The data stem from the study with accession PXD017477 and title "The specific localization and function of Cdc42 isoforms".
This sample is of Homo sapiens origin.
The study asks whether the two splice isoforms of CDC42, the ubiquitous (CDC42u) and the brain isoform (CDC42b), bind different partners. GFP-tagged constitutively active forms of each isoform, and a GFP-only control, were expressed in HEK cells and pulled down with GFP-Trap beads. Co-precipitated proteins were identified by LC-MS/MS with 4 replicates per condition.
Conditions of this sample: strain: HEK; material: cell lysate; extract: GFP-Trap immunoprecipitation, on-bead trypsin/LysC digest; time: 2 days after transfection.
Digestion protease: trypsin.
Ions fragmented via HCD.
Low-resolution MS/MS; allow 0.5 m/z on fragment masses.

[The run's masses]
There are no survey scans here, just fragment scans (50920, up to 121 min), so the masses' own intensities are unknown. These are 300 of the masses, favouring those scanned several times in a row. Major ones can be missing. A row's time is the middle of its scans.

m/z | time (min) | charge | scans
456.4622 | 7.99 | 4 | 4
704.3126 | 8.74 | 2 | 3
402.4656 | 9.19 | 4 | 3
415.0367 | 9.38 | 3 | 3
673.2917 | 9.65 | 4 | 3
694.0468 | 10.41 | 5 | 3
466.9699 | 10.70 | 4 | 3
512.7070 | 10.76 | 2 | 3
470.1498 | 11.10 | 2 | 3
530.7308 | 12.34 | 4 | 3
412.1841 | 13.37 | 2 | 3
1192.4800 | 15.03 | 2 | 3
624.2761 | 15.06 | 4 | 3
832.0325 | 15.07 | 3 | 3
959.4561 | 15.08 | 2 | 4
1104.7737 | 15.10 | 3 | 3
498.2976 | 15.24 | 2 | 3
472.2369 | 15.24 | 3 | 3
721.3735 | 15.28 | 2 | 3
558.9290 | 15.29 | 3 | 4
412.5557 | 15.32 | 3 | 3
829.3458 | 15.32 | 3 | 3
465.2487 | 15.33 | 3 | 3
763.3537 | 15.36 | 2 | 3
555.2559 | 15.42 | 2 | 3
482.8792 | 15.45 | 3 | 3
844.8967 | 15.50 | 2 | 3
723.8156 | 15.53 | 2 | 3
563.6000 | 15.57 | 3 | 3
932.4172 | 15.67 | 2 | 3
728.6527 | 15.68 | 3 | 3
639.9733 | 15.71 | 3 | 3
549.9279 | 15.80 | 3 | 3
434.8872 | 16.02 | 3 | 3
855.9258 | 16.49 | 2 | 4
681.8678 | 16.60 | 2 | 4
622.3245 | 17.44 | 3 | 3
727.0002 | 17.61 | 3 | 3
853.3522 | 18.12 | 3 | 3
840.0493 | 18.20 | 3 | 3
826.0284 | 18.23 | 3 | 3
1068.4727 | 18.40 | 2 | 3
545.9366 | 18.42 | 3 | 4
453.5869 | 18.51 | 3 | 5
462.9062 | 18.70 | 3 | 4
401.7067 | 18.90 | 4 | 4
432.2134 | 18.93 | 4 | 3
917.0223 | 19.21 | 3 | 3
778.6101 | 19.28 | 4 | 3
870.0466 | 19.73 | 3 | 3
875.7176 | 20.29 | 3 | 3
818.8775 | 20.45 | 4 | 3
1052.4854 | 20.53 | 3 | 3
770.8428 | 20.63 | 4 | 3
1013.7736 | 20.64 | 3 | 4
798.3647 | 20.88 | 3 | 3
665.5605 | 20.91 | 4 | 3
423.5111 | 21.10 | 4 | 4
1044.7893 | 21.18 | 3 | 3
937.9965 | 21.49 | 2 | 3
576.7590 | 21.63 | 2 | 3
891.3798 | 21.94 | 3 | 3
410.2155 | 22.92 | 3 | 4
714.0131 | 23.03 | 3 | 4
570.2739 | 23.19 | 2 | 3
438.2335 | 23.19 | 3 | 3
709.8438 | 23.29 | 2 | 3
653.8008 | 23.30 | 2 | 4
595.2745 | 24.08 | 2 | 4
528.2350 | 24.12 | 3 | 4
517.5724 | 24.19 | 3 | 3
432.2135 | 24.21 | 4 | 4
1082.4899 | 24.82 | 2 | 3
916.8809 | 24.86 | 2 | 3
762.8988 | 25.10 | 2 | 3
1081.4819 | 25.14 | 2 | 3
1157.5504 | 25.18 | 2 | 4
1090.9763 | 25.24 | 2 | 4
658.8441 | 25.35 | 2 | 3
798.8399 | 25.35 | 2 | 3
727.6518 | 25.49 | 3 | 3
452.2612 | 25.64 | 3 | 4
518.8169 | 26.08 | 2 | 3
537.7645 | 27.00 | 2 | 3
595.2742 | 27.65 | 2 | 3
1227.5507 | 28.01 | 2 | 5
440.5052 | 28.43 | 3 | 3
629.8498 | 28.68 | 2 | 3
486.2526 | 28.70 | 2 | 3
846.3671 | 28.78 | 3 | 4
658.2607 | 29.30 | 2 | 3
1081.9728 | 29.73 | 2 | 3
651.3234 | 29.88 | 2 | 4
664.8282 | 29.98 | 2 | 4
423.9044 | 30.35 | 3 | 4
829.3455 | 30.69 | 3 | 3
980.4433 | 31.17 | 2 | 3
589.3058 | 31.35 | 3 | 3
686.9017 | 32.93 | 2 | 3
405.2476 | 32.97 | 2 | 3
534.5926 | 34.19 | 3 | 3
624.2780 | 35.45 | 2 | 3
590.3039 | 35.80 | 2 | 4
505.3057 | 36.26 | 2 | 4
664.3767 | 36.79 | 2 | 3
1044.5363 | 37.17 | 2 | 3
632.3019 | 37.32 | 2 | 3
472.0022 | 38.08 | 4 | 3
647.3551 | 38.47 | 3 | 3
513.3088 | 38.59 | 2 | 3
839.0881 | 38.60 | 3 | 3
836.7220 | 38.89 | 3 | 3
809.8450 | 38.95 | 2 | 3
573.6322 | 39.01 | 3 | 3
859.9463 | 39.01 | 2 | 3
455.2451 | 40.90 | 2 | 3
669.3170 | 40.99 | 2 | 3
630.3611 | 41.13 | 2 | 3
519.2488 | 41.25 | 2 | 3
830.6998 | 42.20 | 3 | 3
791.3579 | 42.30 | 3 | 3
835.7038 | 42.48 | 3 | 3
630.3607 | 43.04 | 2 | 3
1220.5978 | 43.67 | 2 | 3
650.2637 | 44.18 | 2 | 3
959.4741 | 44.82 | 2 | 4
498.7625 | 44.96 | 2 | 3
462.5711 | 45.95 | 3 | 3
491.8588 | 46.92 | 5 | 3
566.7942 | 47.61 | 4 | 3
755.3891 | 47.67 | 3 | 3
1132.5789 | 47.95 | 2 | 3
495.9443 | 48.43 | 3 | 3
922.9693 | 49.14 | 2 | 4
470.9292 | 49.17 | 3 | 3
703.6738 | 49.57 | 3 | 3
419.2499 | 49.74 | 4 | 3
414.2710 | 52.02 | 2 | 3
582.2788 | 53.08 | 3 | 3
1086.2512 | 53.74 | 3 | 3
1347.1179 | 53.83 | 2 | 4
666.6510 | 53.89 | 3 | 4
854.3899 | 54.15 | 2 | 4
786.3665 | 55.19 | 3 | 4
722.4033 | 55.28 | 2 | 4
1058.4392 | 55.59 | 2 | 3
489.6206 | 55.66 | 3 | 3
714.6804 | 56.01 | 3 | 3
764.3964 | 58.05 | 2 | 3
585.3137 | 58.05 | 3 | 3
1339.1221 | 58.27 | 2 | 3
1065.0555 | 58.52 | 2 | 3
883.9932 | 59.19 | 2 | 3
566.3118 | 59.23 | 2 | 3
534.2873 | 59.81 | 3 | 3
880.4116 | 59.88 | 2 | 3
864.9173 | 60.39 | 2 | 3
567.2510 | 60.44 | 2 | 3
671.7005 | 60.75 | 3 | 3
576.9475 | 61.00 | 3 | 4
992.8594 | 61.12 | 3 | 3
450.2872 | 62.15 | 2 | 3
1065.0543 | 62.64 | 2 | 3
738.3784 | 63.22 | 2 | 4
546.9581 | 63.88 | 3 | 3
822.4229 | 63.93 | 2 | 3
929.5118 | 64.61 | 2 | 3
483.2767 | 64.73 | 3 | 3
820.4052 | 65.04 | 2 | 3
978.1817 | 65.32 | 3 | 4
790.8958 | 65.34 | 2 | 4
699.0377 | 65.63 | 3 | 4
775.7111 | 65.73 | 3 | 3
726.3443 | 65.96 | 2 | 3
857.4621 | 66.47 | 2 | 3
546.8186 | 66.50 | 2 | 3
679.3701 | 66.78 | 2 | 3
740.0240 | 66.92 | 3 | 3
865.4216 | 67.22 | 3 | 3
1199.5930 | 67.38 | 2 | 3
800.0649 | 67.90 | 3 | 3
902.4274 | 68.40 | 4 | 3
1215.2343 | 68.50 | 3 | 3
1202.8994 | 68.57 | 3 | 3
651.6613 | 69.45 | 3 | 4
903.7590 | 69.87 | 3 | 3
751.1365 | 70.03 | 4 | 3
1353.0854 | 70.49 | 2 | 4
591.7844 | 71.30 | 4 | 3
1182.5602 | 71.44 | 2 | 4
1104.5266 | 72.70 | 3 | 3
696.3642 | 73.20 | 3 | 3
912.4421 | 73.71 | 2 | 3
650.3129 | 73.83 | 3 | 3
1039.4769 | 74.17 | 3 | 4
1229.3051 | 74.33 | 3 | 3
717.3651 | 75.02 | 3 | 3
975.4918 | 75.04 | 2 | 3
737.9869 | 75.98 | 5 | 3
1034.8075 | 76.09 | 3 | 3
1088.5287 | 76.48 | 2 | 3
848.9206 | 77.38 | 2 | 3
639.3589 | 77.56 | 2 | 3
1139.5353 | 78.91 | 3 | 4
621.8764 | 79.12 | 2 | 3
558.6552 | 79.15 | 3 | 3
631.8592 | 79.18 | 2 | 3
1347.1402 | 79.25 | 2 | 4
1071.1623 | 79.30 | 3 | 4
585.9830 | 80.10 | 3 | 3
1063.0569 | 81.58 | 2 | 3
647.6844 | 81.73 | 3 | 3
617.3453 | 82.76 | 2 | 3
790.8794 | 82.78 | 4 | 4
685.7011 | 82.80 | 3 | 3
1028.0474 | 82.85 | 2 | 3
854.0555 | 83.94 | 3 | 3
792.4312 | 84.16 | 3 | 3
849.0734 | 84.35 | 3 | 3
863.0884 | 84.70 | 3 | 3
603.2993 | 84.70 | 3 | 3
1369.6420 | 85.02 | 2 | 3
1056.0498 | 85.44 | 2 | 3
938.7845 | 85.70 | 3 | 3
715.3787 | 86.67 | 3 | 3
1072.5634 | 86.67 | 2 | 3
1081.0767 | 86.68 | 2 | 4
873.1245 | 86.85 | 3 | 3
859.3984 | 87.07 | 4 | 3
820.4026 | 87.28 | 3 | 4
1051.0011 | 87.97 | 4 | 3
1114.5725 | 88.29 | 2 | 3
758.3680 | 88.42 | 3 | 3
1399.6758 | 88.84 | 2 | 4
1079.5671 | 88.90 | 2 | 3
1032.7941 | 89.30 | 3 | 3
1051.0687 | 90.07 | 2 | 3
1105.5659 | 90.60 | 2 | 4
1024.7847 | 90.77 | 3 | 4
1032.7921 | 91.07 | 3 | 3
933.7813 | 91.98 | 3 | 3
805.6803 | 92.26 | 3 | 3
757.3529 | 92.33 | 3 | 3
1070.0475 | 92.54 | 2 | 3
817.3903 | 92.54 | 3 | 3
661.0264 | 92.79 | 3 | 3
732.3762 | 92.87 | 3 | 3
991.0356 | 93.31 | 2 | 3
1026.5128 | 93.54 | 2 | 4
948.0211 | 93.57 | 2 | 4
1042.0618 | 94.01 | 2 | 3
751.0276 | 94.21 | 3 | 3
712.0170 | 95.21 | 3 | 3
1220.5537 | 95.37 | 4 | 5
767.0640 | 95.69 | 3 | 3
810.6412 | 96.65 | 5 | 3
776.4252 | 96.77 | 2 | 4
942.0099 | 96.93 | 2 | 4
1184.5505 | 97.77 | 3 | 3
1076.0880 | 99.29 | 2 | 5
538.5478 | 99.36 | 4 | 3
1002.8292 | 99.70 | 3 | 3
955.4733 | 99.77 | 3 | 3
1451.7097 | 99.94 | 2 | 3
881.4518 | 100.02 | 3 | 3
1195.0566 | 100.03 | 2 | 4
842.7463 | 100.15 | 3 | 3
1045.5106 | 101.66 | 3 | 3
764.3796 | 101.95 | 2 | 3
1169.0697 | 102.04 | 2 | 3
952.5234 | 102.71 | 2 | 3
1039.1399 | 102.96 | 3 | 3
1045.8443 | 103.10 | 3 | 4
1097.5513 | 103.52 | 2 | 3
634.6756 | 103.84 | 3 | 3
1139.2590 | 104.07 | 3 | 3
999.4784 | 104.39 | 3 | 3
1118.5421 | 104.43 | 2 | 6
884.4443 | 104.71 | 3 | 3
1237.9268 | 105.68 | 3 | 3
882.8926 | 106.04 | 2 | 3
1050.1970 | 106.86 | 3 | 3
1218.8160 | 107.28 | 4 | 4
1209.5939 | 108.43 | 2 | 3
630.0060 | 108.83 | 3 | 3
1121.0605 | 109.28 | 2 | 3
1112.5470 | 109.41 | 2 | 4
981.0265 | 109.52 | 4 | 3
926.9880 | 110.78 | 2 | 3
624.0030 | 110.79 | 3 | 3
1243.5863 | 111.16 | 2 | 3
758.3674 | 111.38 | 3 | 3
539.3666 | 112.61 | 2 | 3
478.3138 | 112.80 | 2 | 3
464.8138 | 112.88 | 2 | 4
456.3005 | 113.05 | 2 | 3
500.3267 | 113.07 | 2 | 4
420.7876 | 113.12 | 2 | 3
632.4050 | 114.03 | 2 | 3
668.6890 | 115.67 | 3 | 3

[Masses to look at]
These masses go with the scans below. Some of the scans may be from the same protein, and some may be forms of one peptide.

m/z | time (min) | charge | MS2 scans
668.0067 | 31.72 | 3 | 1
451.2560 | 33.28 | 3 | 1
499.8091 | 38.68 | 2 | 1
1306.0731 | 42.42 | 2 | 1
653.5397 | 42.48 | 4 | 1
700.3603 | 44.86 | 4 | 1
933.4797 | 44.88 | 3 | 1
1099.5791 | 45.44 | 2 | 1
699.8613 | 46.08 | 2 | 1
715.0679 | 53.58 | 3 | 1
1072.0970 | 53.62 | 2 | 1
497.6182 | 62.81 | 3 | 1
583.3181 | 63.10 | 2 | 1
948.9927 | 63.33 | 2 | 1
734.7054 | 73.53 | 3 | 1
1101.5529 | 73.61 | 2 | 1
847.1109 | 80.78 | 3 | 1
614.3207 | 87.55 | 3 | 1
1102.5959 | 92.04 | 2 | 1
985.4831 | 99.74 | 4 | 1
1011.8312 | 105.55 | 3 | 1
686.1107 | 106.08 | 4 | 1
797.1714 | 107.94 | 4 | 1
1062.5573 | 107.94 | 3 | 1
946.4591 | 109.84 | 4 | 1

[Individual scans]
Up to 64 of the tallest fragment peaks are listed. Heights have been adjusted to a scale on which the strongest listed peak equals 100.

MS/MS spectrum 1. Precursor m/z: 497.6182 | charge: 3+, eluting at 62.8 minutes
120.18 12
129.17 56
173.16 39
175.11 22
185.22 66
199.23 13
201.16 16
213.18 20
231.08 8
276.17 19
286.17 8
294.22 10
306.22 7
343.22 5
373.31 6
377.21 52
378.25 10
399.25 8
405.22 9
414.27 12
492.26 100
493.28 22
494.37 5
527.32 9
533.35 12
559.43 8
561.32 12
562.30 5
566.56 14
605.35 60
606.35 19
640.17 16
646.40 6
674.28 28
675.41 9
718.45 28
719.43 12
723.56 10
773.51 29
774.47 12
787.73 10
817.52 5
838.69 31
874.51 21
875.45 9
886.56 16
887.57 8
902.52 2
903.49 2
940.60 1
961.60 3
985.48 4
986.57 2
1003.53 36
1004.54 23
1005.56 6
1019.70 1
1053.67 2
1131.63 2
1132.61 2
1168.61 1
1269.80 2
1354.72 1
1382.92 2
Explained peaks:
ion	m/z
y1 +R	175.11
y2 +M	306.22
y3 +A	377.21
y4 +D	492.26
y5 +I	605.35
y6 +L	718.45
y7 +V	817.52
y8 +G	874.51
y9 +E	1003.53
y10 +K	1131.63
y10^2+	566.56
y11^2+ +F	640.17
b2 +LV	213.18
b6	674.28
b7 +V	773.51
b8 +L	886.56
y9-H2O	985.48
b3-NH3	343.22
a2	185.22
a6	646.40
immonium F	120.18
y3 iso1	378.25
y4 iso1	493.28
y5 iso1	606.35
b6 iso1	675.41
y6 iso1	719.43
b7 iso1	774.47
y8 iso1	875.45
b8 iso1	887.57
y9-H2O iso1	986.57
y9 iso1	1004.54
Interpretation: LVFKEGVLIDAMR
Conf.: firm
From: Midasin (MDN1, Q9NU22)

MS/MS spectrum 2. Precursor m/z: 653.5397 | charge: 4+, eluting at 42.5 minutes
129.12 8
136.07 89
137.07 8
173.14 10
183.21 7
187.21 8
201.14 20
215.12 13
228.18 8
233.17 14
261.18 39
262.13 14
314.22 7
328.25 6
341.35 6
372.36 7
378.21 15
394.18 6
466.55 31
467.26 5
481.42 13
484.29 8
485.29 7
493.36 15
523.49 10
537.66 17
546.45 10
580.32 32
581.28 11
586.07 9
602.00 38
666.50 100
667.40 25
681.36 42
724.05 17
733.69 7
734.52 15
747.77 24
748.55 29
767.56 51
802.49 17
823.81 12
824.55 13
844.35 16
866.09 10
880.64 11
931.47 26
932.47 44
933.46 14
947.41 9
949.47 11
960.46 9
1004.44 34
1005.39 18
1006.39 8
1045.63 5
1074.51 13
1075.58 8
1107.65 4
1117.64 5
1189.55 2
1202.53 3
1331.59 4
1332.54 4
Explained peaks:
ion	m/z
y4	378.21
y5 +D	493.36
y6 +S	580.32
y7 +T	681.36
y7^2+	341.35
y8 +Y	844.35
y9 +C	947.41
y10 +G	1004.44
b2 +IN	228.18
b8^2+	481.42
b9 +I	1074.51
b9^2+	537.66
b10 +Q	1202.53
b10^2+	602.00
b11 +E	1331.59
b11^2+	666.50
b12^2+ +Y	747.77
y1-H2O	129.12
y2-NH3	187.21
a3	314.22
immonium Y	136.07
y6 iso1	581.28
y10 iso1	1005.39
b9 iso1	1075.58
Interpretation: INNHEHTDIQEYIGCYTSDSSGK
Conf.: good
From: Midasin (MDN1, Q9NU22)

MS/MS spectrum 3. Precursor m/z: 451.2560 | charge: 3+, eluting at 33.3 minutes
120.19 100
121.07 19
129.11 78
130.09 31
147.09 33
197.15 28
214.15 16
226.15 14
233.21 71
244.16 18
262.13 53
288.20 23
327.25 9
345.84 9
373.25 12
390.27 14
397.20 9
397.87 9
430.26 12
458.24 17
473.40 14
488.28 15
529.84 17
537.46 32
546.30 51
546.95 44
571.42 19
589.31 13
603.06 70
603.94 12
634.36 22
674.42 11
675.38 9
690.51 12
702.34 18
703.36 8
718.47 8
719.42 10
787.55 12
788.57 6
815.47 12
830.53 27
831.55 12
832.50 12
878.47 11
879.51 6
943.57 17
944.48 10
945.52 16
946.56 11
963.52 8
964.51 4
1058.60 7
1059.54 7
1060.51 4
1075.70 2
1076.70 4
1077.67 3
Explained peaks:
ion	m/z
y1 +K	147.09
y2 +D	262.13
y3 +K	390.27
y5 +PF	634.36
y7 +PF	878.47
y8^3+ +R	345.84
y10^2+ +LG	603.06
b5	571.42
b6 +F	718.47
b7 +P	815.47
y1-H2O	129.11
y3-NH3	373.25
b8-NH3	945.52
a2	233.21
y2-H2O or b2-NH3	244.16
y9^2+ or b9^2+	546.30
immonium F	120.19
y7 iso1	879.51
b8-NH3 iso1	946.56
Interpretation: FLGRPFPFKDK
Conf.: firm
From: Midasin (MDN1, Q9NU22)

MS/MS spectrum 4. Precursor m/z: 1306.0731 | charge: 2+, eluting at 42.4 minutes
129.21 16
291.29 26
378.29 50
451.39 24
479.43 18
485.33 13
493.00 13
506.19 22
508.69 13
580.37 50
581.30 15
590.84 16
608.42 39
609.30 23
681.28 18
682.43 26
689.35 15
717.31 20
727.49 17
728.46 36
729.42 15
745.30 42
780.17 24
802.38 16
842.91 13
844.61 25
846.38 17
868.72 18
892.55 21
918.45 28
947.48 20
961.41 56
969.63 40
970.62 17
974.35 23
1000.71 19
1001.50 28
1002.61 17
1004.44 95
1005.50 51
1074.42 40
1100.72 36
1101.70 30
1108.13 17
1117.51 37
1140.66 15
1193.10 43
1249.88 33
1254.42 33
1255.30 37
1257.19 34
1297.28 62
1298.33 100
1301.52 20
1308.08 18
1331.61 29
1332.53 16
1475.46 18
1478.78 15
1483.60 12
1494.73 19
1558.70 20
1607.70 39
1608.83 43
Same neutral mass as scan 2, at another charge and at about the same time. Shared peaks include that scan's b11, y4, y5, y6, y7, y8, y9 and y10.
Explained peaks:
ion	m/z
y3 +SGK	291.29
y4 +S	378.29
y5 +D	493.00
y6 +S	580.37
y7 +T	681.28
y8 +Y	844.61
y9 +C	947.48
y10 +G	1004.44
y11 +I	1117.51
y22^2+	1249.88
b4	479.43
b5 +E	608.42
b6 +H	745.30
b7 +T	846.38
b8 +D	961.41
b9 +I	1074.42
b11 +QE	1331.61
b12 +Y	1494.73
b13 +I	1607.70
y1-H2O	129.21
b6-H2O	727.49
b6-NH3	728.46
a4	451.39
a6	717.31
p-H2O^2+	1297.28
y6 iso1	581.30
b6-NH3 iso1	729.42
y10 iso1	1005.50
b11 iso1	1332.53
b13 iso1	1608.83
Interpretation: INNHEHTDIQEYIGCYTSDSSGK
Conf.: good
From: Midasin (MDN1, Q9NU22)

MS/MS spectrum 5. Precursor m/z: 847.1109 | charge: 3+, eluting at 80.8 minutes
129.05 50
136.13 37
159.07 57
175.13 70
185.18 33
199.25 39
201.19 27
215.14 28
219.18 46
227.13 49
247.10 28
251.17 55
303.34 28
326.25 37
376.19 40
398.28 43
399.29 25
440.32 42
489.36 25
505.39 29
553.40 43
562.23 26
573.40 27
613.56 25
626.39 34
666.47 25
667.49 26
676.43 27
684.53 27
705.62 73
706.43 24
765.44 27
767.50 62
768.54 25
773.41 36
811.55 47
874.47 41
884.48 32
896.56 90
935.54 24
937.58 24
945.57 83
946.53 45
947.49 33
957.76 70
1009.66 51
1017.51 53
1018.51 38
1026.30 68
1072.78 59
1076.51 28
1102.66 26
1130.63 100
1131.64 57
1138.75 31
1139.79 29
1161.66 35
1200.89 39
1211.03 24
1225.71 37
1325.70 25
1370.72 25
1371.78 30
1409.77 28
Explained peaks:
ion	m/z
y1 +R	175.13
y2 +K	303.34
y3 +H	440.32
y4 +L	553.40
y5 +I	666.47
y6 +T	767.50
y7 +E	896.56
y8 +L	1009.66
y8^2+	505.39
y9 +E	1138.75
y10 +S	1225.71
y10^2+	613.56
y12 +PS	1409.77
y12^2+	705.62
y16^2+	957.76
y17^2+ +H	1026.30
y17^3+	684.53
y19^3+ +EL	765.44
b2 +FV	247.10
b3 +E	376.19
b4 +L	489.36
b5 +H	626.39
b6 +F	773.41
b8 +DE	1017.51
b9 +L	1130.63
b16^2+	937.58
a2	219.18
a9	1102.66
y6 iso1	768.54
b8 iso1	1018.51
b9 iso1	1131.64
Interpretation: FVELHFDELPSSELETILHKR
Conf.: firm
From: Midasin (MDN1, Q9NU22)

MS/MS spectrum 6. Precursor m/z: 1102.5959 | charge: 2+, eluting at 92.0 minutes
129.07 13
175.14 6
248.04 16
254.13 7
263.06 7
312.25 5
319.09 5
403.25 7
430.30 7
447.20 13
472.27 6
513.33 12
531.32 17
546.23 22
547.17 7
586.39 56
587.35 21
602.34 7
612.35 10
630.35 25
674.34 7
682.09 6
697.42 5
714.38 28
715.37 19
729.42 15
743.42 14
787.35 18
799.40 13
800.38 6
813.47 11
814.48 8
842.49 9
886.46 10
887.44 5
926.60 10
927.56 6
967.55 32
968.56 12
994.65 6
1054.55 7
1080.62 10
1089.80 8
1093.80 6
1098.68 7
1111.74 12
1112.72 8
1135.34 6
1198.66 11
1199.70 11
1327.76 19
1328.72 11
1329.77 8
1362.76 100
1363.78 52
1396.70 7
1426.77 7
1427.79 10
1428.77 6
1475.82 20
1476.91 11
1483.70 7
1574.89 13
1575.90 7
Explained peaks:
ion	m/z
y1 +R	175.14
y4 +GGN	403.25
y8	799.40
y10 +PA	967.55
y11 +L	1080.62
y14 +PGQ	1362.76
y14^2+	682.09
y15 +L	1475.82
y16 +V	1574.89
b6	531.32
b7 +V	630.35
b8 +V	729.42
b9 +L	842.49
b3-H2O	254.13
b6-H2O	513.33
b7-H2O	612.35
a7	602.34
p-H2O^2+	1093.80
y8 iso1	800.38
y10 iso1	968.56
y14 iso1	1363.78
y15 iso1	1476.91
y16 iso1	1575.90
Interpretation: VTAVCGVVLPGQLPAPGELGGNR
Conf.: good
From: Midasin (MDN1, Q9NU22)

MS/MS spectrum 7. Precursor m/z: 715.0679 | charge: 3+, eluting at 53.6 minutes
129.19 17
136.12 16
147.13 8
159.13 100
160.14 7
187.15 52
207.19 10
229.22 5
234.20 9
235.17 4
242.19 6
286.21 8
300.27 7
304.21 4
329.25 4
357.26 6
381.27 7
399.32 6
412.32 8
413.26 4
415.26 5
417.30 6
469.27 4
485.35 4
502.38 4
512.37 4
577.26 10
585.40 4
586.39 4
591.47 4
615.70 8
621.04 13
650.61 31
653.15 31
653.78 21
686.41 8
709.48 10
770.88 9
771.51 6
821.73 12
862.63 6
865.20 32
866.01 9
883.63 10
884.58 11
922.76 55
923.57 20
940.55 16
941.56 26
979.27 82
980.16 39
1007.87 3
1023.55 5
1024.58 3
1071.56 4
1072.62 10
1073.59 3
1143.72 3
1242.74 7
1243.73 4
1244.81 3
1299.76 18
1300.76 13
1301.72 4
Explained peaks:
ion	m/z
y1 +K	147.13
y2 +S	234.20
y3 +F	381.27
y5 +PI	591.47
y11	1242.74
y12 +G	1299.76
y12^2+	650.61
y14^2+ +LK	770.88
y15^2+ +T	821.73
y16^2+ +S	865.20
y16^3+	577.26
y17^2+ +D	922.76
y17^3+	615.70
y18^2+ +L	979.27
y18^3+	653.15
b2 +SV	187.15
b3 +L	300.27
b4 +D	415.26
b5 +S	502.38
y1-H2O	129.19
y9-NH3	1071.56
b9-H2O	883.63
b9-NH3	884.58
a2	159.13
p-H2O^3+	709.48
y11 iso1	1243.73
y12 iso1	1300.76
Interpretation: SVLDSTLKGPGNLNRPIFSK
Conf.: firm
From: Midasin (MDN1, Q9NU22)

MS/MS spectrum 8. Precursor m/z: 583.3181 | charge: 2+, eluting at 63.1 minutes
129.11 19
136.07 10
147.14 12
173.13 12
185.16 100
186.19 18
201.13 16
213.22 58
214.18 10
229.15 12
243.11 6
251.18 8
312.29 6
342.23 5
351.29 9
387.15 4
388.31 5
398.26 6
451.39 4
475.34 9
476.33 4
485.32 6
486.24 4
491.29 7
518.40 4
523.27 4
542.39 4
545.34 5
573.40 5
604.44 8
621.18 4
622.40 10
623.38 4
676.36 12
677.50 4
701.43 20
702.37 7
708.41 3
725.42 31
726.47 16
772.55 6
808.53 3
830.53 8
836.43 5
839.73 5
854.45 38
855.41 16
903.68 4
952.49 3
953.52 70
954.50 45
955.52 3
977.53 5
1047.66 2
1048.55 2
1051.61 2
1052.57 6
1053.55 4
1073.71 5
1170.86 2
Explained peaks:
ion	m/z
y1 +K	147.14
y3 +QL	388.31
y4 +S	475.34
y5 +F	622.40
y6 +C	725.42
y7 +E	854.45
y8 +V	953.52
y9 +V	1052.57
b2 +LV	213.22
b3 +V	312.29
y1-H2O	129.11
y5-H2O	604.44
y6-NH3	708.41
y7-H2O	836.43
a2	185.16
y5 iso1	623.38
y6 iso1	726.47
y7 iso1	855.41
y8 iso1	954.50
y9 iso1	1053.55
Interpretation: LVVECFSQLK
Conf.: good
From: Midasin (MDN1, Q9NU22)

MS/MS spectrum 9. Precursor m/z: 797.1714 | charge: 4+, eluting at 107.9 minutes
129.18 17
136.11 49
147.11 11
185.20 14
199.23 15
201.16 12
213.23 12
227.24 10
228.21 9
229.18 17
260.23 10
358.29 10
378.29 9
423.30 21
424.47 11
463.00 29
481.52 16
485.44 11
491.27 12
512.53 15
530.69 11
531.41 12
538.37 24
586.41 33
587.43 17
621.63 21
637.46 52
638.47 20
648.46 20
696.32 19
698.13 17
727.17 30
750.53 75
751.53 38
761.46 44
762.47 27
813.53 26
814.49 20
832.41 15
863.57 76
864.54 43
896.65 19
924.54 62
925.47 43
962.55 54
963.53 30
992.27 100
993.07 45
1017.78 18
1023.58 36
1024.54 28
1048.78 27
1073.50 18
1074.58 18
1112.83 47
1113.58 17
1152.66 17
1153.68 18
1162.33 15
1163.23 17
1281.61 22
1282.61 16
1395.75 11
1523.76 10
Explained peaks:
ion	m/z
y1 +K	147.11
y2 +L	260.23
y3 +Y	423.30
y4 +D	538.37
y5 +V	637.46
y6 +I	750.53
y7 +L	863.57
y8 +V	962.55
y14^2+	832.41
y15^2+ +E	896.65
y17^2+ +EL	1017.78
b5	648.46
b6 +L	761.46
b7 +Y	924.54
b7^2+	463.00
b8 +V	1023.58
b8^2+	512.53
b9 +E	1152.66
b10 +E	1281.61
b11^2+ +L	698.13
b12 +E	1523.76
b16^2+	992.27
b17^2+ +L	1048.78
b18^2+ +Q	1112.83
b19^2+ +V	1162.33
y1-H2O	129.18
immonium Y	136.11
y5 iso1	638.47
y6 iso1	751.53
y7 iso1	864.54
b7 iso1	925.47
y8 iso1	963.53
b8 iso1	1024.54
b10 iso1	1282.61
Interpretation: NRFTELYVEELESKEDLQVLIVDYLK
Conf.: firm
From: Midasin (MDN1, Q9NU22)

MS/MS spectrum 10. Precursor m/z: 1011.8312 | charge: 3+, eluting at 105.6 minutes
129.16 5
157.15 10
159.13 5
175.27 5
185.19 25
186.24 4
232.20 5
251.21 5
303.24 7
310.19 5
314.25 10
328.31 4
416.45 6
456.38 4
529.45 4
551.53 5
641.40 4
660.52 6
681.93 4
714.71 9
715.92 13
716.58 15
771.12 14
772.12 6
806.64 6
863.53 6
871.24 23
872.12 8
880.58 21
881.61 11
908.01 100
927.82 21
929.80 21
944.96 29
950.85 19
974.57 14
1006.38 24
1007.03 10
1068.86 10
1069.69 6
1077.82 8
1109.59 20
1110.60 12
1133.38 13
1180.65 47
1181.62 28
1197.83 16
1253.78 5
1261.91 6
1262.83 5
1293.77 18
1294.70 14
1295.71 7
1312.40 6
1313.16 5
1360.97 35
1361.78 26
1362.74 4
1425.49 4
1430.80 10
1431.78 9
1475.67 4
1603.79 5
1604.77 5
Explained peaks:
ion	m/z
y1 +R	175.27
y2 +G	232.20
y3 +A	303.24
y4 +L	416.45
y5 +L	529.45
y6 +M	660.52
y8 +GY	880.58
y10 +ND	1109.59
y11 +A	1180.65
y12 +L	1293.77
y13 +H	1430.80
y13^2+	715.92
y16^2+ +WLQ	929.80
y19^2+ +EYD	1133.38
y21^2+ +EK	1261.91
y22^2+ +T	1312.40
y23^2+ +P	1360.97
y24^2+ +E	1425.49
y24^3+	950.85
y25^3+ +A	974.57
b2 +LA	185.19
b3 +E	314.25
b6 +PTE	641.40
b11^2+	681.93
b12 +L	1475.67
b13 +Q	1603.79
b14^2+ +H	871.24
b15^2+ +L	927.82
b18^2+ +AND	1077.82
y8-NH3	863.53
y14-H2O^2+	771.12
a2 or y1-H2O	157.15
y18^2+ or b18-H2O^2+	1068.86
immonium W	159.13
y8 iso1	881.61
y10 iso1	1110.60
y11 iso1	1181.62
y12 iso1	1294.70
y13 iso1	1431.78
b13 iso1	1604.77
Interpretation: LAEPTEKEYDWLQHLANDGYMLLAGR
Conf.: firm
From: Midasin (MDN1, Q9NU22)

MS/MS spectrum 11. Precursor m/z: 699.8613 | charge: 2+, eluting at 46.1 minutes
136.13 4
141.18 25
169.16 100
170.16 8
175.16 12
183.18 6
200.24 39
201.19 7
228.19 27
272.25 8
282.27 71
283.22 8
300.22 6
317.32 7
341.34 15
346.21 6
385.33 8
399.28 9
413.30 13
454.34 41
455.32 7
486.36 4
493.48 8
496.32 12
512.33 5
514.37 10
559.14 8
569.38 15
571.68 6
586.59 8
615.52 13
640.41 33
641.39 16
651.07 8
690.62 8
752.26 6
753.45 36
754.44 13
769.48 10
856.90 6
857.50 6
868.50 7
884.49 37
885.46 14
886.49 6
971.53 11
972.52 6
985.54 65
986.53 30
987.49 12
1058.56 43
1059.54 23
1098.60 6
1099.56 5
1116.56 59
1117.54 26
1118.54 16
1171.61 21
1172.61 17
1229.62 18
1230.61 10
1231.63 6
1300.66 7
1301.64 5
Explained peaks:
ion	m/z
y1 +R	175.16
y3 +HS	399.28
y4 +I	512.33
y5 +E	641.39
y6 +Q	769.48
y6^2+	385.33
y7 +V	868.50
y8 +C	971.53
y8^2+	486.36
y9 +S	1058.56
y10 +L	1171.61
y10^2+	586.59
b2 +NL	228.19
b3 +L	341.34
b10^2+	569.38
b5-NH3	514.37
a2	200.24
y9 iso1	1059.54
y10 iso1	1172.61
Interpretation: NLLSCVQEIHSR
Conf.: good
Other candidates: PAIMTMLADHAAR with an M+1 precursor - speculative
Another sequence also explains some of the peaks.
From: Midasin (MDN1, Q9NU22)

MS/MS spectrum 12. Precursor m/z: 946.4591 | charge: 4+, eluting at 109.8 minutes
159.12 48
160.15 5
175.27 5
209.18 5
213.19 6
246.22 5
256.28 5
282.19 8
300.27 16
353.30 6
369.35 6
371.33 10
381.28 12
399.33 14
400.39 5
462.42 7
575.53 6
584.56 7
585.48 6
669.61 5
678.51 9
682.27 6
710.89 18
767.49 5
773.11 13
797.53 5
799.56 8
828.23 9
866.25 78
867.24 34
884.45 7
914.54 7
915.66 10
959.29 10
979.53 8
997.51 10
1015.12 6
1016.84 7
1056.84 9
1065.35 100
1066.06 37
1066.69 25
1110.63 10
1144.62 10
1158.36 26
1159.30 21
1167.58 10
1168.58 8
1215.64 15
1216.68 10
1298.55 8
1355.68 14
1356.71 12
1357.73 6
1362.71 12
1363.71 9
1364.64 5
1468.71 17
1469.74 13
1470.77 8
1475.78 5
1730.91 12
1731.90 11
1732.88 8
Explained peaks:
ion	m/z
y1 +R	175.27
y4 +STV	462.42
y5 +L	575.53
y7 +SH	799.56
y8 +D	914.54
y10 +TE	1144.62
y11 +A	1215.64
y12 +F	1362.71
y13 +L	1475.78
y16 +PSA	1730.91
y16^2+	866.25
y17^2+ +V	915.66
y18^2+ +S	959.29
y19^2+ +D	1016.84
y20^2+ +P	1065.35
y21^2+ +W	1158.36
b2 +AH	209.18
b6	682.27
b7 +D	797.53
b7^2+	399.33
b8 +S	884.45
b9 +I	997.51
b10 +L	1110.63
b11 +G	1167.58
b11^2+	584.56
b12 +M	1298.55
b13 +G	1355.68
b13^2+	678.51
b14 +L	1468.71
b15^2+ +W	828.23
y2-H2O	256.28
b9-H2O	979.53
b20-H2O^2+	1066.69
immonium W	159.12
b11 iso1	1168.58
y11 iso1	1216.68
b13 iso1	1356.71
y12 iso1	1363.71
b14 iso1	1469.74
y16 iso1	1731.90
Interpretation: AHETWGDSILGMGLWPDSVPSALFATEDSHLSTVR
Conf.: firm
From: Midasin (MDN1, Q9NU22)

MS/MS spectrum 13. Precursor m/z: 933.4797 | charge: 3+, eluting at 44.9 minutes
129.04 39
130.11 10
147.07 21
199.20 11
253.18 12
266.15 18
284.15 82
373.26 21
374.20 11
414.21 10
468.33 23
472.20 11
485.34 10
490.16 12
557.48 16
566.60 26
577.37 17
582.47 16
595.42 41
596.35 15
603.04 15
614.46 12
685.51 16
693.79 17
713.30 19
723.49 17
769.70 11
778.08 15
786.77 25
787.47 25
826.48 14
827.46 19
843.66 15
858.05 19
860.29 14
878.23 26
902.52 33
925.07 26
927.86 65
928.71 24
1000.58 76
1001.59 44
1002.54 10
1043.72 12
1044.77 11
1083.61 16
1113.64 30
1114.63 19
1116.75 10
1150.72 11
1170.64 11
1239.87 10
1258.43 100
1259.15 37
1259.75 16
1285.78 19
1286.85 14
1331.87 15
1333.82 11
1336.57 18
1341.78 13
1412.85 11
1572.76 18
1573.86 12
Explained peaks:
ion	m/z
y1 +K	147.07
y2 +H	284.15
y5 +PVD	595.42
y6 +K	723.49
y9 +GGY	1000.58
y10 +L	1113.64
y10^2+	557.48
y12 +DL	1341.78
y13 +A	1412.85
y19^2+	1043.72
b4	468.33
b5 +N	582.47
b6 +M	713.30
b7 +N	827.46
b7^2+	414.21
b9 +QQ	1083.61
b10 +S	1170.64
b11 +D	1285.78
b12^2+ +T	693.79
b14 +AD	1572.76
b14^2+	786.77
b15^2+ +L	843.66
b23^2+	1258.43
y1-H2O	129.04
y2-H2O	266.15
b2-NH3	253.18
b14-H2O^2+ or y21^3+	778.08
p-H2O^3+	927.86
y5 iso1	596.35
y9 iso1	1001.59
y10 iso1	1114.63
b11 iso1	1286.85
b14 iso1	1573.86
Interpretation: LRVVNMNQQSDTADLLGGYKPVDHK
Conf.: firm
From: Midasin (MDN1, Q9NU22)

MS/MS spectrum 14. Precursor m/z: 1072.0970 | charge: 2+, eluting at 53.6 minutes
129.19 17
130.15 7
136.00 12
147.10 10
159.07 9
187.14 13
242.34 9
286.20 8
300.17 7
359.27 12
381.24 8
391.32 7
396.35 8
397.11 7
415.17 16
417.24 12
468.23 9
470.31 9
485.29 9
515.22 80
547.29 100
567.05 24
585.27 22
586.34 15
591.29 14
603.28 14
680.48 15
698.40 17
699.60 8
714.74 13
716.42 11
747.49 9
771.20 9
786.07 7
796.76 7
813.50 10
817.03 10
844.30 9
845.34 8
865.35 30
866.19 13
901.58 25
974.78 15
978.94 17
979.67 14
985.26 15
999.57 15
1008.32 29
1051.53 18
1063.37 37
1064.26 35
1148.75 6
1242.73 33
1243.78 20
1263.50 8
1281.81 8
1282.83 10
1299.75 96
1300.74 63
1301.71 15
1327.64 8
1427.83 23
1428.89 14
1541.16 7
The same neutral mass as scan 7, in a different charge state and at about the same time. The peaks in common include scan 7's b3, b4, y1, y3, y5, y11, y12 and y14^2+.
Explained peaks:
ion	m/z
y1 +K	147.10
y3 +FS	381.24
y5 +PI	591.29
y6 +R	747.49
y11	1242.73
y12 +G	1299.75
y13 +K	1427.83
y14^2+ +L	771.20
b2 +SV	187.14
b3 +L	300.17
b4 +D	415.17
b6 +ST	603.28
b7 +L	716.42
b9 +KG	901.58
b13	1282.83
y1-H2O	129.19
y12-H2O	1281.81
b5-NH3	485.29
b6-H2O	585.27
b7-H2O	698.40
a2	159.07
p-H2O^2+	1063.37
y11 iso1	1243.78
y12 iso1	1300.74
y13 iso1	1428.89
Interpretation: SVLDSTLKGPGNLNRPIFSK
Conf.: firm
From: Midasin (MDN1, Q9NU22)

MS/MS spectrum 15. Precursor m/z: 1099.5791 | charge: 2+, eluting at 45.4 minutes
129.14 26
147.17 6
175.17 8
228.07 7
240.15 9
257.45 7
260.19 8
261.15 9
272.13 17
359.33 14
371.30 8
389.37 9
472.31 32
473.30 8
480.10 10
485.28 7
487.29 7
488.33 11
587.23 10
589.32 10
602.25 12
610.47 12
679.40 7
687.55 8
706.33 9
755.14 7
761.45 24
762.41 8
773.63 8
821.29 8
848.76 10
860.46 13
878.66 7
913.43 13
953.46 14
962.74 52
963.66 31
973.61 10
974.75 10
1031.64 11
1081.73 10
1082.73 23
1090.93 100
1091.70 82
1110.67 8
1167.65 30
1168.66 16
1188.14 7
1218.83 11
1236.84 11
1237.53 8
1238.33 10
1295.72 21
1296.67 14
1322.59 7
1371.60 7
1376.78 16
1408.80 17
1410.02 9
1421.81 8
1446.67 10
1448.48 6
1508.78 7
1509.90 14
Explained peaks:
ion	m/z
y1 +R	175.17
y2 +P	272.13
y3 +S	359.33
y4 +L	472.31
y5 +D	587.23
y7 +SS	761.45
y8 +V	860.46
y9 +L	973.61
y9^2+	487.29
y10 +H	1110.67
y11 +G	1167.65
y12 +Q	1295.72
y13 +L	1408.80
b8	1031.64
y17-H2O^2+	962.74
b2-NH3	240.15
b5-NH3	610.47
p-H2O^2+	1090.93
y4 iso1	473.30
y11 iso1	1168.66
y12 iso1	1296.67
Interpretation: QKELQYLQGHLVSSDLSPR
Conf.: firm
From: Midasin (MDN1, Q9NU22)

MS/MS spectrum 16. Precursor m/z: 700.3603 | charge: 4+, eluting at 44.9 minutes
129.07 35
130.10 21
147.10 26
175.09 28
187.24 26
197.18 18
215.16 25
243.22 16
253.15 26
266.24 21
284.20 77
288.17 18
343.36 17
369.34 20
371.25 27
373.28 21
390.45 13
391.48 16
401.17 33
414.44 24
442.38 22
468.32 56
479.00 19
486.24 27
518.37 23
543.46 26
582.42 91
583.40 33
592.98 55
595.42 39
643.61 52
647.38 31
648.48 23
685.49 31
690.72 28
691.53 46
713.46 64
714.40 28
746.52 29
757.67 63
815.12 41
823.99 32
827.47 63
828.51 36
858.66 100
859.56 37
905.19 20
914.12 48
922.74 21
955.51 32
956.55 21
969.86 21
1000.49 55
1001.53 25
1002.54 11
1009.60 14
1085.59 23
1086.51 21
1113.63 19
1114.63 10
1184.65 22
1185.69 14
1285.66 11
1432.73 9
The same neutral mass as scan 13, at another charge and at about the same time. The peaks in common include that scan's b7, b7^2+, b11, y1, y2, y5, y9 and y10.
Explained peaks:
ion	m/z
y1 +K	147.10
y2 +H	284.20
y5 +PVD	595.42
y9	1000.49
y10 +L	1113.63
y14^2+	757.67
y15^2+ +D	815.12
y16^2+ +S	858.66
y17^2+ +Q	922.74
b3 +LRV	369.34
b4 +V	468.32
b5 +N	582.42
b6 +M	713.46
b7 +N	827.47
b7^2+	414.44
b8 +Q	955.51
b11 +QSD	1285.66
b11^2+	643.61
y1-H2O	129.07
y2-H2O	266.24
b2-NH3	253.15
b5 iso1	583.40
b6 iso1	714.40
b7 iso1	828.51
b8 iso1	956.55
y9 iso1	1001.53
y10 iso1	1114.63
Interpretation: LRVVNMNQQSDTADLLGGYKPVDHK
Conf.: firm
From: Midasin (MDN1, Q9NU22)

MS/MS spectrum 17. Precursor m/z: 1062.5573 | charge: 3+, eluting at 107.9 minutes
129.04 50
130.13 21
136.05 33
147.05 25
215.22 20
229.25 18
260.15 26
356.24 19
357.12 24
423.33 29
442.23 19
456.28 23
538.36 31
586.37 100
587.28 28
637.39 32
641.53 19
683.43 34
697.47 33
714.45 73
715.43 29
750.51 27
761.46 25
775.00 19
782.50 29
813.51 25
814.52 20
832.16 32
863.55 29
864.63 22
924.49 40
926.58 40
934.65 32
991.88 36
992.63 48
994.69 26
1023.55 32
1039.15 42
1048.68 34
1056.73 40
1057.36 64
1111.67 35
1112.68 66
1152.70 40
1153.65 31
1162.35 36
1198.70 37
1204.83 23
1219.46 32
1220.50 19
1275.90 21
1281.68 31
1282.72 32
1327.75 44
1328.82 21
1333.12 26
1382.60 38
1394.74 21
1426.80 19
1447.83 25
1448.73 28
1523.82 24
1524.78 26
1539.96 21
Same neutral mass as scan 9, at another charge and at about the same time. The peaks in common include that scan's y1, y2, y3, y4, y5, y6, y7 and y14^2+.
Explained peaks:
ion	m/z
y1 +K	147.05
y2 +L	260.15
y3 +Y	423.33
y4 +D	538.36
y5 +V	637.39
y6 +I	750.51
y7 +L	863.55
y12	1447.83
y14^2+ +SK	832.16
b6	761.46
b7 +Y	924.49
b8 +V	1023.55
b9 +E	1152.70
b10 +E	1281.68
b10^2+	641.53
b11 +L	1394.74
b12 +E	1523.82
b15^2+ +SKE	934.65
b16^2+ +D	991.88
b17^2+ +L	1048.68
b18^2+ +Q	1112.68
b19^2+ +V	1162.35
b23^2+	1382.60
y1-H2O	129.04
p-H2O^3+	1056.73
immonium Y	136.05
b9 iso1	1153.65
y12 iso1	1448.73
b12 iso1	1524.78
Interpretation: NRFTELYVEELESKEDLQVLIVDYLK
Conf.: firm
From: Midasin (MDN1, Q9NU22)

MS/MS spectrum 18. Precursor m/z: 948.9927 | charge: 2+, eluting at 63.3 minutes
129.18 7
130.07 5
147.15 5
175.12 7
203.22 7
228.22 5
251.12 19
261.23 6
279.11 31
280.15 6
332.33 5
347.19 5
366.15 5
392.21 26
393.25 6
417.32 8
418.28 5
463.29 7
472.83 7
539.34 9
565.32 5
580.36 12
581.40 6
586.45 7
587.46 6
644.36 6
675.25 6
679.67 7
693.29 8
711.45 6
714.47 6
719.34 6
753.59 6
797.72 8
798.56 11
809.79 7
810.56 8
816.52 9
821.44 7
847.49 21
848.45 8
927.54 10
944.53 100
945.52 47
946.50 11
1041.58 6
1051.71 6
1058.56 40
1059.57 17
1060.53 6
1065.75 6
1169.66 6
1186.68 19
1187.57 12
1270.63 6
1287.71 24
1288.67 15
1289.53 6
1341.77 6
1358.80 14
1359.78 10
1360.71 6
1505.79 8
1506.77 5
Explained peaks:
ion	m/z
y1 +K	147.15
y4 +GGR	417.32
y5 +Y	580.36
y8 +PGL	847.49
y9 +P	944.53
y9^2+	472.83
y10 +N	1058.56
y11 +Q	1186.68
y12 +T	1287.71
y12^2+	644.36
y13 +A	1358.80
y14 +F	1505.79
y14^2+	753.59
b2 +FM	279.11
b3 +L	392.21
b4 +F	539.34
b6 +AT	711.45
y1-H2O	129.18
y9-NH3	927.54
y10-NH3	1041.58
y11-NH3	1169.66
y12-NH3	1270.63
y13-NH3	1341.77
b2-H2O	261.23
b7-H2O	821.44
a2	251.12
b3 iso1	393.25
y5 iso1	581.40
y8 iso1	848.45
y9 iso1	945.52
y10 iso1	1059.57
y12 iso1	1288.67
y13 iso1	1359.78
y14 iso1	1506.77
Interpretation: FMLFATQNPPGLYGGRK
Conf.: firm
From: Midasin (MDN1, Q9NU22)

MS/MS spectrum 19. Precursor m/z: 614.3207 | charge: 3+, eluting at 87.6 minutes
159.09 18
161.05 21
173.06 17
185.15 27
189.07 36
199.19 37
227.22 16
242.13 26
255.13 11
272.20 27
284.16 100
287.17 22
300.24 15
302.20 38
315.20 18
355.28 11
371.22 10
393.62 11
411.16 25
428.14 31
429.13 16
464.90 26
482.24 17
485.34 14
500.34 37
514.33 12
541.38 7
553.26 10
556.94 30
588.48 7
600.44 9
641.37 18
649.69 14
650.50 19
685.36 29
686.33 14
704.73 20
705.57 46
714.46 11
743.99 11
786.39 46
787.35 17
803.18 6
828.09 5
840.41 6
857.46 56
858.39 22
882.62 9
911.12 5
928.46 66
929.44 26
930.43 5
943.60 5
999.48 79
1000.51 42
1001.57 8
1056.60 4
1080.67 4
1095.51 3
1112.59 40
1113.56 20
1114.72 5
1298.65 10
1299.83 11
Explained peaks:
ion	m/z
y4	514.33
y6 +GN	685.36
y7 +T	786.39
y7^2+	393.62
y8 +A	857.46
y9 +A	928.46
y9^2+	464.90
y10 +A	999.48
y10^2+	500.34
y11 +L	1112.59
y11^2+	556.94
y12 +W	1298.65
y12^2+	649.69
b2 +TS	189.07
b3 +L	302.20
b5^2+ +IQ	272.20
y8-NH3	840.41
y11-NH3	1095.51
b3-H2O	284.16
a2	161.05
immonium W	159.09
y6 iso1	686.33
y7 iso1	787.35
y8 iso1	858.39
y9 iso1	929.44
y10 iso1	1000.51
y11 iso1	1113.56
Interpretation: TSLIQWLAAATGNHCVR
Conf.: good
From: Midasin (MDN1, Q9NU22)

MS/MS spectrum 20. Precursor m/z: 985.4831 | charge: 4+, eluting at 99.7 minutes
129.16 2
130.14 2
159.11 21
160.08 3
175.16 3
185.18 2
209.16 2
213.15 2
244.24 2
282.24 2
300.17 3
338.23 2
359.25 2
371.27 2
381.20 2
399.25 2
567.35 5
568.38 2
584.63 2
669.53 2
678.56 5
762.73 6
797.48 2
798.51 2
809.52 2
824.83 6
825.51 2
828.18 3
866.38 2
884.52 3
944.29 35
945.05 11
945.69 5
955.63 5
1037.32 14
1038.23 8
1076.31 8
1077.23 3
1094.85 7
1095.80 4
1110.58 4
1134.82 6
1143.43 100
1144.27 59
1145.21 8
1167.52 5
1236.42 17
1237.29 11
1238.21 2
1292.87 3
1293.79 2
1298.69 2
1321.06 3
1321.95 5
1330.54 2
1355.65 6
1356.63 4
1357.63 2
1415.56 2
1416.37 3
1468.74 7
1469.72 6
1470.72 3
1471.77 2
Relative to scan 12, this peptide measures about 156.10 Da heavier. Recurring here: scan 12's b10, b11, b12, b13, b13^2+, b14, b15^2+ and y1. Shifted by that mass, divided by the ion's charge: that scan's y7 to 955.63 (y8 here), y18^2+ to 1037.32 (y19^2+ here), y19^2+ to 1094.85 (y20^2+ here), y20^2+ to 1143.43 (y21^2+ here), y21^2+ to 1236.42 (y22^2+ here).
Explained peaks:
ion	m/z
y1 +R	175.16
y8	955.63
y19^2+	1037.32
y20^2+ +D	1094.85
y21^2+ +P	1143.43
y22^2+ +W	1236.42
y23^2+ +L	1292.87
b2 +AH	209.16
b3 +E	338.23
b7	797.48
b7^2+	399.25
b8 +S	884.52
b10 +IL	1110.58
b11 +G	1167.52
b12 +M	1298.69
b13 +G	1355.65
b13^2+	678.56
b14 +L	1468.74
b15^2+ +W	828.18
b8-H2O	866.38
y17^2+ or y26^3+	944.29
immonium W	159.11
b13 iso1	1356.63
b14 iso1	1469.72
Interpretation: AHETWGDSILGMGLWPDSVPSALFATEDSHLSTVRR
Conf.: firm
From: Midasin (MDN1, Q9NU22)

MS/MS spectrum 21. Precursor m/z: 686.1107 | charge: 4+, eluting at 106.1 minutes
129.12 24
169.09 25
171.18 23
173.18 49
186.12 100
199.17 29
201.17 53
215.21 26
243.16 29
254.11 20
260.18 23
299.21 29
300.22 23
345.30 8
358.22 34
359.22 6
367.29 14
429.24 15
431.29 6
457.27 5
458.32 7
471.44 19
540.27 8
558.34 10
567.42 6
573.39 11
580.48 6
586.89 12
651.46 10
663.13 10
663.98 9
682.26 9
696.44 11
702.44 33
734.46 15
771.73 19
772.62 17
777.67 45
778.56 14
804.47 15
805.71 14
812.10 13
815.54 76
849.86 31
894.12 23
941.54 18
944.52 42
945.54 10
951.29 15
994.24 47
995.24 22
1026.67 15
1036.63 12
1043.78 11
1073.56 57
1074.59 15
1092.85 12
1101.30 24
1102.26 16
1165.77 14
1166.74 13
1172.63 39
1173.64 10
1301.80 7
Explained peaks:
ion	m/z
y2 +LK	260.18
y6^2+	367.29
y7 +A	804.47
y8 +H	941.54
y11 +NFV	1301.80
y11^2+	651.46
y14^3+ +ELK	558.34
y15^2+ +D	894.12
y17^2+ +SL	994.24
y17^3+	663.13
y18^2+ +V	1043.78
y18^3+	696.44
y19^2+ +D	1101.30
y19^3+	734.46
y20^2+ +E	1165.77
y21^3+ +L	815.54
b2 +AN	186.12
b3 +I	299.21
y1-H2O	129.12
y2-NH3	243.16
b2-NH3	169.09
y8^2+ or y12-H2O^3+	471.44
y20^3+ or b14^2+	777.67
Interpretation: ANILEDVSLDELKNFVHAQCLELK
Conf.: good
From: Midasin (MDN1, Q9NU22)

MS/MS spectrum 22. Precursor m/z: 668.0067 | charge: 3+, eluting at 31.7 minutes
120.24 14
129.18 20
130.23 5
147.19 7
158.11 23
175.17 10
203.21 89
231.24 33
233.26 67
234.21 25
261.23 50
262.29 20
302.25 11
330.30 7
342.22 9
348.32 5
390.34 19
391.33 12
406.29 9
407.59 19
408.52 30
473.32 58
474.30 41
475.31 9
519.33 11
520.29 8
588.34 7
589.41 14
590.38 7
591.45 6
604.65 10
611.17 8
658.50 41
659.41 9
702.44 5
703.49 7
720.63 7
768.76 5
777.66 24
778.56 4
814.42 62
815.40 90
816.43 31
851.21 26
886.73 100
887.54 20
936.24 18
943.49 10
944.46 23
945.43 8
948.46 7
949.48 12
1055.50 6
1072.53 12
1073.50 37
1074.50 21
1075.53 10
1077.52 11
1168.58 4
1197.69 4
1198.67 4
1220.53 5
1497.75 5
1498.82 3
Explained peaks:
ion	m/z
y1 +K	147.19
y6	703.49
y10	1197.69
y12^2+ +NQ	720.63
y13^2+ +N	777.66
y14^2+ +F	851.21
y15^2+ +A	886.73
y16^2+ +V	936.24
b2 +MV	231.24
b3 +A	302.25
y1-H2O	129.18
y7-NH3	815.40
a2	203.21
immonium F	120.24
y7-NH3 iso1	816.43
y10 iso1	1198.67
Interpretation: MVAFNNQIDHEVTVEKK
Conf.: firm
From: Midasin (MDN1, Q9NU22)

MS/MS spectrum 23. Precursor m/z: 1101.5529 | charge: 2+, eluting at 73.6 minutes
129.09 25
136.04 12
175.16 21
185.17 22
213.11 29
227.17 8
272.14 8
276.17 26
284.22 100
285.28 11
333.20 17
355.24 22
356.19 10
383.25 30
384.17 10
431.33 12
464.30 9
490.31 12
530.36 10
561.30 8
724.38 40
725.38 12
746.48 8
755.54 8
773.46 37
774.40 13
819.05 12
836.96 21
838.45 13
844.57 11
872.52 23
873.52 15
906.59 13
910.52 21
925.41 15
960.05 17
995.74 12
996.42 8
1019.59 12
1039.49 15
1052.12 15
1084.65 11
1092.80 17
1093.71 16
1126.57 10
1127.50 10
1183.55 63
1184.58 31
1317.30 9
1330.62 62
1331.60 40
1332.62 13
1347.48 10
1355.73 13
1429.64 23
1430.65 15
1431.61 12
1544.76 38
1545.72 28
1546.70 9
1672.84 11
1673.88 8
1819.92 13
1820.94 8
Explained peaks:
ion	m/z
y1 +R	175.16
y2 +T	276.17
y3 +G	333.20
y4 +M	464.30
y6 +PY	724.38
y7 +N	838.45
y8 +S	925.41
y9 +N	1039.49
y10 +S	1126.57
y11 +G	1183.55
y12 +F	1330.62
y13 +V	1429.64
y14 +D	1544.76
y15 +K	1672.84
y15^2+	836.96
y16 +F	1819.92
y16^2+	910.52
y17^2+ +V	960.05
y18^2+ +A	995.74
y19^2+ +I	1052.12
b2 +VI	213.11
b3 +A	284.22
b4 +V	383.25
b5 +F	530.36
b7 +KD	773.46
b8 +V	872.52
b9 +F	1019.59
b7-H2O	755.54
a2	185.17
a4	355.24
a8	844.57
p-H2O^2+	1092.80
immonium Y	136.04
b4 iso1	384.17
y6 iso1	725.38
b7 iso1	774.40
b8 iso1	873.52
y11 iso1	1184.58
y12 iso1	1331.60
y13 iso1	1430.65
y14 iso1	1545.72
y15 iso1	1673.88
y16 iso1	1820.94
Interpretation: VIAVFKDVFGSNSNPYMGTR
Conf.: firm
From: Midasin (MDN1, Q9NU22)

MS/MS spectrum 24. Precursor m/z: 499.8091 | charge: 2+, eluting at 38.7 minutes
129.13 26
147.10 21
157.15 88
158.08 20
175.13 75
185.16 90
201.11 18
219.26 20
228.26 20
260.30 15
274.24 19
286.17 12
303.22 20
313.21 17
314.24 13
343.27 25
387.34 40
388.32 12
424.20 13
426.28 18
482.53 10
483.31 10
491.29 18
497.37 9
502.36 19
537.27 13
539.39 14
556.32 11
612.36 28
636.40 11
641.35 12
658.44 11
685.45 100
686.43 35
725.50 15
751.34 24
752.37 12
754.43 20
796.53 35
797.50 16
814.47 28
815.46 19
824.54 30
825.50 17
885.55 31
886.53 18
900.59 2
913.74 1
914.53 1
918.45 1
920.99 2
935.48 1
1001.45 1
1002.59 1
Explained peaks:
ion	m/z
y1 +R	175.13
y2 +V	274.24
y3 +I	387.34
y4 +D	502.36
y5 +R	658.44
y7 +NL	885.55
b2 +LN	228.26
b4 +LR	497.37
b5 +D	612.36
b6 +I	725.50
b7 +V	824.54
y1-H2O	157.15
a3	313.21
y3 iso1	388.32
b7 iso1	825.50
y7 iso1	886.53
Interpretation: LNLRDIVR
Conf.: firm
From: Midasin (MDN1, Q9NU22)

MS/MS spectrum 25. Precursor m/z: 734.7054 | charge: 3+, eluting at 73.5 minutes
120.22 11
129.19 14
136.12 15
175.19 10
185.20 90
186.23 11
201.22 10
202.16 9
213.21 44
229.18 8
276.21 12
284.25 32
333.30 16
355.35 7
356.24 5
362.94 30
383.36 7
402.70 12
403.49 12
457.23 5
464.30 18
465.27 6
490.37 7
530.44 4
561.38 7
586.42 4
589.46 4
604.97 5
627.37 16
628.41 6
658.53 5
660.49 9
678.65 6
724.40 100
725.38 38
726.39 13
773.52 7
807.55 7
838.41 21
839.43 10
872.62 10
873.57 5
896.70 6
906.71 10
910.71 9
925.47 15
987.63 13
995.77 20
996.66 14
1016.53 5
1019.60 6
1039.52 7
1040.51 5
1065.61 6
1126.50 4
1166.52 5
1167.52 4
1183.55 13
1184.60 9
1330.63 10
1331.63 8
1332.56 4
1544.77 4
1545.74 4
Same neutral mass as scan 23, at another charge and at about the same time. Recurring here: scan 23's y8, y9, y10, y11, y12, y14, y16^2+ and y18^2+.
Explained peaks:
ion	m/z
y1 +R	175.19
y2 +T	276.21
y3 +G	333.30
y4 +M	464.30
y5 +Y	627.37
y6 +P	724.40
y6^2+	362.94
y7 +N	838.41
y8 +S	925.47
y9 +N	1039.52
y10 +S	1126.50
y11 +G	1183.55
y12 +F	1330.63
y14 +DV	1544.77
y16^2+ +FK	910.71
y18^2+ +AV	995.77
b2 +VI	213.21
b3 +A	284.25
b4 +V	383.36
b5 +F	530.44
b6 +K	658.53
b7 +D	773.52
b8 +V	872.62
b9 +F	1019.60
y11-NH3	1166.52
a2	185.20
a4	355.35
immonium F	120.22
immonium Y	136.12
y4 iso1	465.27
y5 iso1	628.41
y6 iso1	725.38
y7 iso1	839.43
b8 iso1	873.57
y9 iso1	1040.51
y11-NH3 iso1	1167.52
y11 iso1	1184.60
y12 iso1	1331.63
y14 iso1	1545.74
Interpretation: VIAVFKDVFGSNSNPYMGTR
Conf.: firm
From: Midasin (MDN1, Q9NU22)

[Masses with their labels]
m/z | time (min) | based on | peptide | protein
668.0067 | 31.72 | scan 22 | MVAFNNQIDHEVTVEKK | MDN1
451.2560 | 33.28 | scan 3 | FLGRPFPFKDK | MDN1
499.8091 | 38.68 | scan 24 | LNLRDIVR | MDN1
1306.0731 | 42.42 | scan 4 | INNHEHTDIQEYIGCYTSDSSGK | MDN1
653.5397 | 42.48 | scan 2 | INNHEHTDIQEYIGCYTSDSSGK | MDN1
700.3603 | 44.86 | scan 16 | LRVVNMNQQSDTADLLGGYKPVDHK | MDN1
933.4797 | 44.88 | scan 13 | LRVVNMNQQSDTADLLGGYKPVDHK | MDN1
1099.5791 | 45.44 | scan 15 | QKELQYLQGHLVSSDLSPR | MDN1
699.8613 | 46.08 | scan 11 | NLLSCVQEIHSR | MDN1
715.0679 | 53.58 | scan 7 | SVLDSTLKGPGNLNRPIFSK | MDN1
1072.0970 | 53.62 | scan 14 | SVLDSTLKGPGNLNRPIFSK | MDN1
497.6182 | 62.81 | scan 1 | LVFKEGVLIDAMR | MDN1
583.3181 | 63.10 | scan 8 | LVVECFSQLK | MDN1
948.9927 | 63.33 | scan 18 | FMLFATQNPPGLYGGRK | MDN1
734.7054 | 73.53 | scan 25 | VIAVFKDVFGSNSNPYMGTR | MDN1
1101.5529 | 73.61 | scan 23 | VIAVFKDVFGSNSNPYMGTR | MDN1
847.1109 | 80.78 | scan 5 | FVELHFDELPSSELETILHKR | MDN1
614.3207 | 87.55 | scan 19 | TSLIQWLAAATGNHCVR | MDN1
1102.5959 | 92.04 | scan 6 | VTAVCGVVLPGQLPAPGELGGNR | MDN1
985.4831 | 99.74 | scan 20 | AHETWGDSILGMGLWPDSVPSALFATEDSHLSTVRR | MDN1
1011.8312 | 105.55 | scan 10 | LAEPTEKEYDWLQHLANDGYMLLAGR | MDN1
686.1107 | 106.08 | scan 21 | ANILEDVSLDELKNFVHAQCLELK | MDN1
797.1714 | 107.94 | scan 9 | NRFTELYVEELESKEDLQVLIVDYLK | MDN1
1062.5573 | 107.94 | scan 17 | NRFTELYVEELESKEDLQVLIVDYLK | MDN1
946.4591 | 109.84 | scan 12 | AHETWGDSILGMGLWPDSVPSALFATEDSHLSTVR | MDN1

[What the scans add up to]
- Scans 1, 2, 3, 4, 5, 6, 7, 8, 9, 10, 11, 12, 13, 14, 15, 16, 17, 18, 19, 20, 21, 22, 23, 24 and 25: 20 peptides of Midasin (MDN1, Q9NU22). These scans cover residues 248-289, 698-722, 900-925, 1064-1071, 1091-1143, 1189-1205, 1215-1235, 1284-1309, 1920-1936, 1990-2009, 2421-2456, 2801-2821, 2871-2894, 3049-3068 and 4255-4266 of its 5596 residues.